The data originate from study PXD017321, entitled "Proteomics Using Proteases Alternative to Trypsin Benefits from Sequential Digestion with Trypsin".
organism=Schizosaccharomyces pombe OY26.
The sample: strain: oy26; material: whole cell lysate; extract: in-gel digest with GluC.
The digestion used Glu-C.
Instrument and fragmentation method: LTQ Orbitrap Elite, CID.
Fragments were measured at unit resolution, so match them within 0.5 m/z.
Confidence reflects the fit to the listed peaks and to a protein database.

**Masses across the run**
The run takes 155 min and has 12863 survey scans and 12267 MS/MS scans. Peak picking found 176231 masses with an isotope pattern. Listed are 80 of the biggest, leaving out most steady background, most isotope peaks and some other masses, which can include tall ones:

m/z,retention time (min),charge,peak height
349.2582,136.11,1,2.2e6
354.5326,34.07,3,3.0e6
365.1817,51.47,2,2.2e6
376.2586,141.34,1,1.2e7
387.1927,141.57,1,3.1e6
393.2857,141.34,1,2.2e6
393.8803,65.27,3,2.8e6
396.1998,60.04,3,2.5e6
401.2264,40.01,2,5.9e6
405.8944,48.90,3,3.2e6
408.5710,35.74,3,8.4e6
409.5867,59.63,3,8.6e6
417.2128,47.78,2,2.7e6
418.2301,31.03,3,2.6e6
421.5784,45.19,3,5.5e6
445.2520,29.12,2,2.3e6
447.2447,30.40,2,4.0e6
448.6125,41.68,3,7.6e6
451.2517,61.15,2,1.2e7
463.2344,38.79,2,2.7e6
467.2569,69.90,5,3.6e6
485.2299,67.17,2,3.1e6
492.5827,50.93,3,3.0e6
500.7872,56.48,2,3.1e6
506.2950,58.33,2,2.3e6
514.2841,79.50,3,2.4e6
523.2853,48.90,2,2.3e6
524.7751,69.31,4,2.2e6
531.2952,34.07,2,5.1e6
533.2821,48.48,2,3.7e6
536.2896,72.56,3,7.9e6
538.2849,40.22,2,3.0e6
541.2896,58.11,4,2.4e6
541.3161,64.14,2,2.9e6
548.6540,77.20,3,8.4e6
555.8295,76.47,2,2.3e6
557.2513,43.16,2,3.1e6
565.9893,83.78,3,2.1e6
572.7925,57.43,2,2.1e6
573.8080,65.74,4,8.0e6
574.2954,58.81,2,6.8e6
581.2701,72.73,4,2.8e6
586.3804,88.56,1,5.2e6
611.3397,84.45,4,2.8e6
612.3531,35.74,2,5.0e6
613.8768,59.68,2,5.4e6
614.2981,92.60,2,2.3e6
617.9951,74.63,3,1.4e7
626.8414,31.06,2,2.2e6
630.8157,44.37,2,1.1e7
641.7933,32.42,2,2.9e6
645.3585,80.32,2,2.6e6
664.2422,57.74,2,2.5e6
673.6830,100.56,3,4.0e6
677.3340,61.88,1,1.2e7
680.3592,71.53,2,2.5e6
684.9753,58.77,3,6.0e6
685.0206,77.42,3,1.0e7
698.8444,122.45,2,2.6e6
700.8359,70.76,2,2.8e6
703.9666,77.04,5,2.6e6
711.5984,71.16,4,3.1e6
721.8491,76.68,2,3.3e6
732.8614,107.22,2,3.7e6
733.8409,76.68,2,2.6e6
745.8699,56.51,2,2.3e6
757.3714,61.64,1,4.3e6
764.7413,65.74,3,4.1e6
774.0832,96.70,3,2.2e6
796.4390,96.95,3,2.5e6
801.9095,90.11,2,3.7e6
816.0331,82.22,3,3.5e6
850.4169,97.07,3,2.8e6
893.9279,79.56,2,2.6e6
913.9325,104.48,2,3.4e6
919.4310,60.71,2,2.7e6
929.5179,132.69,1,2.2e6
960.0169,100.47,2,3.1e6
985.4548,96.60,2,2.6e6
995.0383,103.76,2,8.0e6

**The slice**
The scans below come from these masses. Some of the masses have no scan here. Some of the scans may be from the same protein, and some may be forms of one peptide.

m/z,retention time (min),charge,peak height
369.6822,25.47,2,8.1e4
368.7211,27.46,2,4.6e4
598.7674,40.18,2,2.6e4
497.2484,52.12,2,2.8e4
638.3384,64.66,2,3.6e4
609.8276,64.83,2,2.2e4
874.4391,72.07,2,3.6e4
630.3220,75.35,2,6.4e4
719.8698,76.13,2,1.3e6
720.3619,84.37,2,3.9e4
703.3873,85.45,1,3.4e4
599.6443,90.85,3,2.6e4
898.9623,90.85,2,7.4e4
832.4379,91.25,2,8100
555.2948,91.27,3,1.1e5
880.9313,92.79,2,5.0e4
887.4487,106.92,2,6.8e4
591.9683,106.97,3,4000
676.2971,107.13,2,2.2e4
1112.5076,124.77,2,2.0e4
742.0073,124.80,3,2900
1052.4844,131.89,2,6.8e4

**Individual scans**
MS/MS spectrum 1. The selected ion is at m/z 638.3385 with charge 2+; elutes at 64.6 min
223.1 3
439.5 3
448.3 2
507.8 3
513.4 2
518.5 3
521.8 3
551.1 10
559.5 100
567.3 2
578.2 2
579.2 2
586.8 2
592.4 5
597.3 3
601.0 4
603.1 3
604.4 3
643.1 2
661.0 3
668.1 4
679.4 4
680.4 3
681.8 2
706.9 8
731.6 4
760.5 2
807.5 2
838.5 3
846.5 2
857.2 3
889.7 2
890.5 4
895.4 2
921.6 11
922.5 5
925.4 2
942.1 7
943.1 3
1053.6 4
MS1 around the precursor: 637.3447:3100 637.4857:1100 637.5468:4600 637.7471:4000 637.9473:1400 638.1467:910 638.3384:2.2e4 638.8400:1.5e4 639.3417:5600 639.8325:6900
Explained peaks: y2+ at 223.1, y10-NH3++ or y5+ at 551.1, y10++ at 559.5, b6-H2O+ at 579.2, b6+ at 597.3, y6+ at 679.4, b8+ at 838.5, y8+ at 921.6, y8+ iso1 at 922.5, b9+ at 925.4, b10+ at 1053.6
Putative peptide: ASPVNQKLSQFG, probability 0.99
Protein: Large ribosomal subunit protein uL13B (rpl1601, O42991)

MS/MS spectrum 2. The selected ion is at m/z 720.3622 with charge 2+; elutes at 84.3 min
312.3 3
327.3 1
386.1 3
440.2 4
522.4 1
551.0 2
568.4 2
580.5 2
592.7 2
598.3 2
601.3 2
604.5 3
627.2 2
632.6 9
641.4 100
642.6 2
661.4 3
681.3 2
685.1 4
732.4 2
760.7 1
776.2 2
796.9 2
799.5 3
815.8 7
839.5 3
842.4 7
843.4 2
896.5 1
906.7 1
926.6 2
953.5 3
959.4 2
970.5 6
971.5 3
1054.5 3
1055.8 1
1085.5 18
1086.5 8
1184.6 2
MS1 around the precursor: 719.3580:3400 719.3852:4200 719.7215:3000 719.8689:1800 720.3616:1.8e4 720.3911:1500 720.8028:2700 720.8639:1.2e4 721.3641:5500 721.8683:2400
Explained peaks: y3+ at 386.1, b6+ at 598.3, y5+ at 601.3, y11-H2O++ at 632.6, y11++ at 641.4, y12++ at 685.1, b8+ at 839.5, y7+ at 842.4, y7+ iso1 at 843.4, y8-NH3+ at 953.5, y8+ at 970.5, y8+ iso1 at 971.5, b10+ at 1054.5, y9+ at 1085.5, y9+ iso1 at 1086.5
Putative peptide: ASPVN(deam)QKLSQFGY, probability 0.85 or ASPVNQ(deam)KLSQFGY, probability 0.10
Positional isomers that this scan does not fully resolve.
Protein: Large ribosomal subunit protein uL13B (rpl1601, O42991)

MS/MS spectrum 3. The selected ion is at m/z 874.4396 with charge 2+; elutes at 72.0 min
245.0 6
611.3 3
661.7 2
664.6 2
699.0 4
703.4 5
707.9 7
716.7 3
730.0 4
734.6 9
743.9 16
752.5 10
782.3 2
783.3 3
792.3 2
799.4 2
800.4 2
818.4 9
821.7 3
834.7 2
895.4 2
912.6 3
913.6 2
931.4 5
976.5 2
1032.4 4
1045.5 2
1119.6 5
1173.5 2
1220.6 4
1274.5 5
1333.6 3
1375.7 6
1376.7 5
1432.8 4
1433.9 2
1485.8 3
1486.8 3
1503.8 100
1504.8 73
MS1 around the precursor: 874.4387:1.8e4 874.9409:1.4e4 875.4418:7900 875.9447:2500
Explained peaks: b7-H2O+ at 611.3, y7+ at 703.4, b16-NH3++ or b16-H2O++ at 743.9, b16++ at 752.5, b9-H2O+ at 799.4, y8+ at 818.4, b10-H2O+ at 912.6, b10-H2O+ iso1 at 913.6, y9+ at 931.4, y10+ at 1032.4, b11+ at 1045.5, y11+ at 1119.6, b12+ at 1173.5, y12+ at 1220.6, b13+ at 1274.5, y13+ at 1333.6, b14+ at 1375.7, b14+ iso1 at 1376.7, b15+ at 1432.8, b15+ iso1 at 1433.9, b16-H2O+ at 1485.8, b16+ at 1503.8, b16+ iso1 at 1504.8
Putative peptide: SANAALTSTIDKTTGAPE, probability 0.99
Protein: Uncharacterized protein C962.01 (SPCC962.01, O14065)

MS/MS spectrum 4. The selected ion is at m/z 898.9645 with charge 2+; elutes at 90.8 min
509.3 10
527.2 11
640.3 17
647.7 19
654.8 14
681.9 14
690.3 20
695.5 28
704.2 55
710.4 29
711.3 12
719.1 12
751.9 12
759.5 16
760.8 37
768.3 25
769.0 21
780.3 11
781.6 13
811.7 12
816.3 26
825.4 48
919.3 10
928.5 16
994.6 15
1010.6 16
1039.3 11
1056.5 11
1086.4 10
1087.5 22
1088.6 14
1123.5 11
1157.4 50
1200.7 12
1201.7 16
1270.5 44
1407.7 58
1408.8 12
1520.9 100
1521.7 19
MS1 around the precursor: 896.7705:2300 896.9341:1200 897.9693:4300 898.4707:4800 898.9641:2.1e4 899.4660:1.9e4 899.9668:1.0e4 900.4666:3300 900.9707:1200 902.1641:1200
Explained peaks: b5-H2O+ at 509.3, b5+ at 527.2, b6+ at 640.3, b11++ at 647.7, b12++ at 704.2, b13++ at 760.8, y6+ at 768.3, b14++ at 825.4, y7+ at 928.5, y8-NH3+ at 1039.3, y8+ at 1056.5, y9+ at 1157.4, y10+ at 1270.5, b12+ at 1407.7, b12+ iso1 at 1408.8, b13+ at 1520.9, b13+ iso1 at 1521.7
Putative peptide: LVNSLLTQC(cam)HQLIEE, probability 0.99
Protein: CUB1 family protein C30C2.08 (SPAC30C2.08, Q9P6K3)

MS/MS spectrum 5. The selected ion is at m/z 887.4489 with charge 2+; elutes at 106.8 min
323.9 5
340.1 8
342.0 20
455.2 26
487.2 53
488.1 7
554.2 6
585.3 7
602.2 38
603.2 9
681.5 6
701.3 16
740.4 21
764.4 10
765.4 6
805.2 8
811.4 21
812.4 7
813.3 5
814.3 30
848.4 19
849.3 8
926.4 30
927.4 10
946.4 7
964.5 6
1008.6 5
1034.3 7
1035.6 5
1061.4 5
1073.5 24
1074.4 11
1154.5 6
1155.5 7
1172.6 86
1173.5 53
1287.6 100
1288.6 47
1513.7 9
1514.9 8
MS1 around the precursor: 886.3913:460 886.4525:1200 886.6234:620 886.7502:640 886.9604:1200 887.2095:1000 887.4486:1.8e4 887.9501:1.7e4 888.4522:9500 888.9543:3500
Explained peaks: b3+ at 342.0, y4+ at 487.2, y4+ iso1 at 488.1, y5+ at 602.2, y5+ iso1 at 603.2, y6+ at 701.3, b7+ at 740.4, b8+ at 811.4, b8+ iso1 at 812.4, b15++ at 814.3, y7+ at 848.4, y7+ iso1 at 849.3, b9+ at 926.4, b9+ iso1 at 927.4, y9+ at 1034.3, b10+ at 1073.5, b10+ iso1 at 1074.4, b11-H2O+ at 1154.5, b11-NH3+ at 1155.5, b11+ at 1172.6, b11+ iso1 at 1173.5, b12+ at 1287.6, b12+ iso1 at 1288.6, b14+ at 1513.7, b14+ iso1 at 1514.9
Putative peptide: LLDGKNVADFVDPEIE, probability 0.99
Protein: Probable nucleolar GTP-binding protein 1 (nog1, O94659)

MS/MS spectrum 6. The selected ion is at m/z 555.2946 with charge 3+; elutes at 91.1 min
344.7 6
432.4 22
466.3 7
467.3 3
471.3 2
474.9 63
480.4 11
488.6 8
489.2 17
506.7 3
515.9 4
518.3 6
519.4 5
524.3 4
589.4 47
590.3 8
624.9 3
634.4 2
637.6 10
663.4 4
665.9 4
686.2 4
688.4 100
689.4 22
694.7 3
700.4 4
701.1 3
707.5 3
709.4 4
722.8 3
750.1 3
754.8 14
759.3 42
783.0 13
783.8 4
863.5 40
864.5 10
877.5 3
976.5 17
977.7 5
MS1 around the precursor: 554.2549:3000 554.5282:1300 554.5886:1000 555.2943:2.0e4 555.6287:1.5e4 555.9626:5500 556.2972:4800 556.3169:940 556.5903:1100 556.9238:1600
Explained peaks: b7++ at 432.4, b4+ at 471.3, b8++ at 489.2, y9++ at 515.9, y4+ at 518.3, y5+ at 589.4, y5+ iso1 at 590.3, b5+ at 634.4, y6+ at 688.4, y6+ iso1 at 689.4, y12++ at 754.8, b13++ at 759.3, y13++ at 783.0, b7+ at 863.5, b7+ iso1 at 864.5, b8+ at 976.5, b8+ iso1 at 977.7
Putative peptide: VGWKYNDIVAKLEE, probability 0.99
Protein: Large ribosomal subunit protein uL13B (rpl1601, O42991)

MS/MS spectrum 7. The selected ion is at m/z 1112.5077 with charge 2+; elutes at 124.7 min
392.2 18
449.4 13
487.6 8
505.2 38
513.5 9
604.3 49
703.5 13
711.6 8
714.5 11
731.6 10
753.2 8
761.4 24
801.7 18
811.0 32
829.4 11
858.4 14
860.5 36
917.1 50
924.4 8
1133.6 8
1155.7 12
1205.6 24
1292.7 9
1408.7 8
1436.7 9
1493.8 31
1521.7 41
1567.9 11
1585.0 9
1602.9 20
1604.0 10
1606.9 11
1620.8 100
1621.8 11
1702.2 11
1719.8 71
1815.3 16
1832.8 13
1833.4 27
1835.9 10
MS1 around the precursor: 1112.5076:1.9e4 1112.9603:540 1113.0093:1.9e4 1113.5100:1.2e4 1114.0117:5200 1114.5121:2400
Explained peaks: y3+ at 392.2, y4+ at 505.2, y5+ at 604.3, y6+ at 703.5, b7+ at 731.6, b9-NH3+ at 858.4, b12+ at 1133.6, y10+ at 1205.6, y11+ at 1292.7, b14+ at 1408.7, y13+ at 1436.7, y14+ at 1493.8, b15+ at 1521.7, y15+ at 1606.9, b16+ at 1620.8, b16+ iso1 at 1621.8, b17+ at 1719.8, y17+ at 1835.9
Putative peptide: AGIFNDLGSGSNC(cam)DLVVIDEE, probability 0.99
Protein: Probable proteasome subunit beta type-2 (pup1, Q09841)

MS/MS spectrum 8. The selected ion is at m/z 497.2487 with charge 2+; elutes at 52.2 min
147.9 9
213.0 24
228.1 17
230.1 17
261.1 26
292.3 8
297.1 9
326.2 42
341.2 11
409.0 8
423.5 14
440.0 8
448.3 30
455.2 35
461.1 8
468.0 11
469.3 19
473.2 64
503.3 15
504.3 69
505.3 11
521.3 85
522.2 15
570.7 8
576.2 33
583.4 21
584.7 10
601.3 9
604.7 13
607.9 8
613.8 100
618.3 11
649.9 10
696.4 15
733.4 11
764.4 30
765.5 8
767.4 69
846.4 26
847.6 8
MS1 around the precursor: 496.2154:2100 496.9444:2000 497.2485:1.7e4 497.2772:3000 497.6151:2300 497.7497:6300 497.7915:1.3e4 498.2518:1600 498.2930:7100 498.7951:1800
Explained peaks: y1+ at 147.9, b2-NH3+ at 213.0, b2+ at 230.1, y2+ at 261.1, y5-H2O++ at 292.3, y4+ at 473.2, b4-H2O+ at 503.3, b4+ at 521.3, b4+ iso1 at 522.2, y5+ at 601.3, b5+ at 618.3, b6+ at 733.4, y6+ at 764.4, y6+ iso1 at 765.5, b7+ at 846.4
Putative peptide: TKYQPDLE, probability 0.99
Protein: Probable proteasome subunit beta type-2 (pup1, Q09841)

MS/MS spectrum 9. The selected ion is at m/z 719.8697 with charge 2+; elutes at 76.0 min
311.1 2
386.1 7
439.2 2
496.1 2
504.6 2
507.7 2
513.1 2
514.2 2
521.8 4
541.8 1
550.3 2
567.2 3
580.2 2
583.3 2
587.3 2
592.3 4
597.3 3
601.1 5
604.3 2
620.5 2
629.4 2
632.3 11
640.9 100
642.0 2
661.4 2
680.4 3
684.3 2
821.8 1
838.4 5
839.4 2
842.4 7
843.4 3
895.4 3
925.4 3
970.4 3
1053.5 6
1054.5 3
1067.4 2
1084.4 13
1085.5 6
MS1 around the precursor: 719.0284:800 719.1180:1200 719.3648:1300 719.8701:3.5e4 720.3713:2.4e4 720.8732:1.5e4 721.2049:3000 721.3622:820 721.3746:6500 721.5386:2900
Relative to scan 2, this peptide measures about 0.99 Da lighter. Shared peaks include that scan's y3+, y7+ and y8+.
Explained peaks: y3+ at 386.1, y4+ at 514.2, b6-NH3+ at 580.2, b6+ at 597.3, y11-H2O++ or y11-NH3++ at 632.3, y11++ at 640.9, b8+ at 838.4, b8+ iso1 at 839.4, y7+ at 842.4, y7+ iso1 at 843.4, b9+ at 925.4, y8+ at 970.4, b10+ at 1053.5, b10+ iso1 at 1054.5, y9+ at 1084.4, y9+ iso1 at 1085.5
Putative peptide: ASPVNQKLSQFGY, probability 0.99
Protein: Large ribosomal subunit protein uL13B (rpl1601, O42991)

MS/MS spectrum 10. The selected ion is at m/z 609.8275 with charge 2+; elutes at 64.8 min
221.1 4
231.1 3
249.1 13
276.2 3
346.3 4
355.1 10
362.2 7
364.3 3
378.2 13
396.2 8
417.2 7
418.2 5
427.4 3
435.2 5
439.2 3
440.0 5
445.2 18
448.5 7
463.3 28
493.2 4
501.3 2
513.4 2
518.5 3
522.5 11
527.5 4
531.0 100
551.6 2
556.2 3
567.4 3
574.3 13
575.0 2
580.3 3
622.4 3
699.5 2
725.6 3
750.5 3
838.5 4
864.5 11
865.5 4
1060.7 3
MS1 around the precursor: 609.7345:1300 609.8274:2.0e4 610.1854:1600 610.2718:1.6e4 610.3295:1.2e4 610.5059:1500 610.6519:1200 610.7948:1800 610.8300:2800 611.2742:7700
Relative to scan 1, the neutral mass is about 57.02 Da lighter. Recurring here: that scan's b8+. Shifted by that mass, divided by the ion's charge: scan 1's y6+ to 622.4 (y5+ here), y8+ to 864.5 (y7+ here), y10++ to 531.0 (y9++ here).
Explained peaks: y2-H2O+ at 276.2, b4+ at 355.1, b9++ at 463.3, y9++ at 531.0, y10++ at 574.3, b6-NH3+ at 580.3, y5+ at 622.4, b7+ at 725.6, y6+ at 750.5, b8+ at 838.5, y7+ at 864.5, y7+ iso1 at 865.5, y9+ at 1060.7
Putative peptide: ASPVNQKLSQF, probability 0.99
Protein: Large ribosomal subunit protein uL13B (rpl1601, O42991)

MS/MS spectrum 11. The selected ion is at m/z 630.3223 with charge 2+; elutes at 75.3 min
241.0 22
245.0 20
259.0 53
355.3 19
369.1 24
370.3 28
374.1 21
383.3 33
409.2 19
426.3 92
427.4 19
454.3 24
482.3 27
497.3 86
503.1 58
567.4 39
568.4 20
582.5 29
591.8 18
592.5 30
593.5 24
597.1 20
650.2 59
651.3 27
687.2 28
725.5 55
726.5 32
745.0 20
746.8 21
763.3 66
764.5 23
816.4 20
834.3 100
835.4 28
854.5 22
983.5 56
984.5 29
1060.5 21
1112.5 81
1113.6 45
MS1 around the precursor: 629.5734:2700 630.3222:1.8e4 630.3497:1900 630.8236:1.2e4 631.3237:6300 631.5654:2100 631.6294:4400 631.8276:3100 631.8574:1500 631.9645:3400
Explained peaks: b4-NH3+ at 409.2, b4+ at 426.3, b4+ iso1 at 427.4, b5+ at 497.3, a6+ at 582.5, y5+ at 650.2, y5+ iso1 at 651.3, b7+ at 725.5, b7+ iso1 at 726.5, y6+ at 763.3, y6+ iso1 at 764.5, y7-H2O+ at 816.4, y7+ at 834.3, y7+ iso1 at 835.4, b8+ at 854.5, b9+ at 983.5, b9+ iso1 at 984.5, y9+ at 1060.5, b10+ at 1112.5, b10+ iso1 at 1113.6
Putative peptide: AKLLALDEEEE, probability 0.99
Protein: Probable nucleolar GTP-binding protein 1 (nog1, O94659)

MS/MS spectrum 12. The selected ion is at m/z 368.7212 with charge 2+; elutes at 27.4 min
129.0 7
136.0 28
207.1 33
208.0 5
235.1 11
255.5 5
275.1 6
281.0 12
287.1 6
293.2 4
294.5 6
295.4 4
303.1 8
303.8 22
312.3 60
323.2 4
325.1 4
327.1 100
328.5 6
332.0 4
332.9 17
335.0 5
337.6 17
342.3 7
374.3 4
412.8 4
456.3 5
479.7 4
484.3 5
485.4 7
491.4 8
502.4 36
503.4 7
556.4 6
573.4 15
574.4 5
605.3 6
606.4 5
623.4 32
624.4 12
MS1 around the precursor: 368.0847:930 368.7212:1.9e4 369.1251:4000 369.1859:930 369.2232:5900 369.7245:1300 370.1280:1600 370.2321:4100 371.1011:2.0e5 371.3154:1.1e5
Explained peaks: none made
Putative peptide: no reliable match

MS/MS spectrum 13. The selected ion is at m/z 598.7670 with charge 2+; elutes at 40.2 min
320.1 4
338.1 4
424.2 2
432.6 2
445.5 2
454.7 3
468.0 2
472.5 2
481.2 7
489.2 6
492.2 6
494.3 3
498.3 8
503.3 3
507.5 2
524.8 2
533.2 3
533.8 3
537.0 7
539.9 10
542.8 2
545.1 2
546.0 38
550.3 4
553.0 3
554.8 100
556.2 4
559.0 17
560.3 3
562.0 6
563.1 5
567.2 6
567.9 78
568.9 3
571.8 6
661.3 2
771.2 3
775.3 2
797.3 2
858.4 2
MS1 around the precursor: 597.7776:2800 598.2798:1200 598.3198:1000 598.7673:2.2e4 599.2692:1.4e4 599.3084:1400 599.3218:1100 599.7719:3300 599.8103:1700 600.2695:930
Explained peaks: none made
Putative peptide: not identified

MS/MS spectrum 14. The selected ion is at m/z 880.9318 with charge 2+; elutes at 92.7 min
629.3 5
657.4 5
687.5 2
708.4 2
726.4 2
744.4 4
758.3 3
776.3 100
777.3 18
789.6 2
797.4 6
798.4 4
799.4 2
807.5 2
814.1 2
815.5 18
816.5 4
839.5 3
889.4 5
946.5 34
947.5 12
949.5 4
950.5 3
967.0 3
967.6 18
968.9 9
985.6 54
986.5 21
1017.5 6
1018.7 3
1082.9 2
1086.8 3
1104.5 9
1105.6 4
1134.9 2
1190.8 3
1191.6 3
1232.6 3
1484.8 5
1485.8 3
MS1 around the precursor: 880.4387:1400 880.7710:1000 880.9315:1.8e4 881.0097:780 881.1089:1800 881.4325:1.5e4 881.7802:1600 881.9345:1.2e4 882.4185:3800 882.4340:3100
Explained peaks: b6+ at 657.4, b7-H2O+ at 726.4, b7+ at 744.4, y7-H2O+ at 758.3, y7+ at 776.3, y7+ iso1 at 777.3, b8-H2O+ at 797.4, b8+ at 815.5, b8+ iso1 at 816.5, y8+ at 889.4, y9+ at 946.5, y9+ iso1 at 947.5, b10-H2O+ at 967.6, b10+ at 985.6, b10+ iso1 at 986.5, y10+ at 1017.5, y11+ at 1104.5, y11+ iso1 at 1105.6, y12+ at 1232.6, b15+ at 1484.8, b15+ iso1 at 1485.8
Putative peptide: LQSSLQSAGLPSDSIEE, probability 0.99
Protein: Probable nucleolar GTP-binding protein 1 (nog1, O94659)

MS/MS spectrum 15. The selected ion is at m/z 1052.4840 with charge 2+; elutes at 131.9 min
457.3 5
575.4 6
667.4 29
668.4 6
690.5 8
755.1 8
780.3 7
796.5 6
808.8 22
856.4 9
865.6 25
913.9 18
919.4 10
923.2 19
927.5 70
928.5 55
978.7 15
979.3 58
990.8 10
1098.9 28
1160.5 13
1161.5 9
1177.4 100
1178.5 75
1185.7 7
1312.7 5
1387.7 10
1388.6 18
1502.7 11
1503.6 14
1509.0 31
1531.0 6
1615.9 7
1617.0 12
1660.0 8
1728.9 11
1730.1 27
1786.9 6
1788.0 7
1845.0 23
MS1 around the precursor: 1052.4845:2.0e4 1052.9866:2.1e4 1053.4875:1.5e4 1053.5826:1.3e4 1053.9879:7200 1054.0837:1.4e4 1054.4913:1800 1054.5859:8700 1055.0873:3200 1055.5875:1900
Explained peaks: b5+ at 575.4, b6+ at 690.5, b8+ at 919.4, y8+ at 927.5, b10-NH3+ at 1160.5, b10-NH3+ iso1 at 1161.5, b10+ at 1177.4, b10+ iso1 at 1178.5, y10+ at 1185.7, b12+ at 1387.7, b13+ at 1502.7, b14+ at 1615.9, b15+ at 1728.9, y15+ at 1786.9, y15+ iso1 at 1788.0
Putative peptide: AFVQEDNDEEPLDLLDIE, probability 0.99
Protein: Putative ribosomal RNA-processing protein 12 (rrp12, Q9C0X8)

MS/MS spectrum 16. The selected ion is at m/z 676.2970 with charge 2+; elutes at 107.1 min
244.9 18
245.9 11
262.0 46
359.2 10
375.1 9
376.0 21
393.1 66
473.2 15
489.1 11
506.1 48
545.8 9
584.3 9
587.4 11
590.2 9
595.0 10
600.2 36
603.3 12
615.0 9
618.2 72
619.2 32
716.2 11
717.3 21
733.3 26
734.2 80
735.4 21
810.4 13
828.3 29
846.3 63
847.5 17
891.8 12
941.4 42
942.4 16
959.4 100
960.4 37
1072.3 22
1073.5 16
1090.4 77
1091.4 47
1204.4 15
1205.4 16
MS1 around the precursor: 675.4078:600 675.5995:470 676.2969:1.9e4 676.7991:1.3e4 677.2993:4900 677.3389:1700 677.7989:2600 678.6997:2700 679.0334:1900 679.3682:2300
Explained peaks: y2-NH3+ at 244.9, y2+ at 262.0, b4+ at 375.1, y3-NH3+ at 376.0, y3+ at 393.1, y4-NH3+ at 489.1, y4+ at 506.1, a7+ at 590.2, b7-H2O+ at 600.2, b7+ at 618.2, y6-H2O+ at 716.2, y6-NH3+ at 717.3, b8+ at 733.3, y6+ at 734.2, y6+ iso1 at 735.4, b9-H2O+ at 828.3, b9+ at 846.3, b9+ iso1 at 847.5, b10-H2O+ at 941.4, b10-H2O+ iso1 at 942.4, b10+ at 959.4, b10+ iso1 at 960.4, b11-H2O+ at 1072.3, b11-H2O+ iso1 at 1073.5, b11+ at 1090.4, b11+ iso1 at 1091.4, b12+ at 1204.4
Putative peptide: MADGSGVDLLMNE, probability 0.99
Protein: Probable nucleolar GTP-binding protein 1 (nog1, O94659)

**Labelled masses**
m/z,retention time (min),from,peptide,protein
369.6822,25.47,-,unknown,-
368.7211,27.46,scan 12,unknown,-
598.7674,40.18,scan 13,unknown,-
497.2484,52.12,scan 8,TKYQPDLE,pup1
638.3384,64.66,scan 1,ASPVNQKLSQFG,rpl1601
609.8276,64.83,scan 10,ASPVNQKLSQF,rpl1601
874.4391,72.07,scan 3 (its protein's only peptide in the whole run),SANAALTSTIDKTTGAPE,SPCC962.01 (rests on one peptide)
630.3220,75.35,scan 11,AKLLALDEEEE,nog1
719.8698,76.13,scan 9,ASPVNQKLSQFGY,rpl1601
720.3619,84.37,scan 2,ASPVN(deam)QKLSQFGY (site uncertain),rpl1601
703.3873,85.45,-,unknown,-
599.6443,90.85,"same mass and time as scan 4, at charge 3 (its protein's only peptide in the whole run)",LVNSLLTQC(cam)HQLIEE,SPAC30C2.08 (rests on one peptide)
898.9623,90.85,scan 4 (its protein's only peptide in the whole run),LVNSLLTQC(cam)HQLIEE,SPAC30C2.08 (rests on one peptide)
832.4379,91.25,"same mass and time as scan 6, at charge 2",VGWKYNDIVAKLEE,rpl1601
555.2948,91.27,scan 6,VGWKYNDIVAKLEE,rpl1601
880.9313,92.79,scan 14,LQSSLQSAGLPSDSIEE,nog1
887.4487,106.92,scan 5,LLDGKNVADFVDPEIE,nog1
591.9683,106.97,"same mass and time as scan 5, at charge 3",LLDGKNVADFVDPEIE,nog1
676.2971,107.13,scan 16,MADGSGVDLLMNE,nog1
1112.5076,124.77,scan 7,AGIFNDLGSGSNC(cam)DLVVIDEE,pup1
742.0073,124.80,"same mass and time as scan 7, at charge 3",AGIFNDLGSGSNC(cam)DLVVIDEE,pup1
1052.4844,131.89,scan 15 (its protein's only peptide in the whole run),AFVQEDNDEEPLDLLDIE,rrp12 (rests on one peptide)

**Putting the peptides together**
- Scans 1, 2, 6, 9 and 10: 4 peptides of Large ribosomal subunit protein uL13B (rpl1601, O42991). These scans cover residues 146-159 and 185-197 of its 197 residues.
- Scans 5, 11, 14 and 16: 4 peptides of Probable nucleolar GTP-binding protein 1 (nog1, O94659). These scans cover residues 435-461, 524-540 and 554-566 of its 642 residues.
- Scans 7 and 8: 2 peptides of Probable proteasome subunit beta type-2 (pup1, Q09841). These scans cover residues 175-182 and 196-216 of its 267 residues.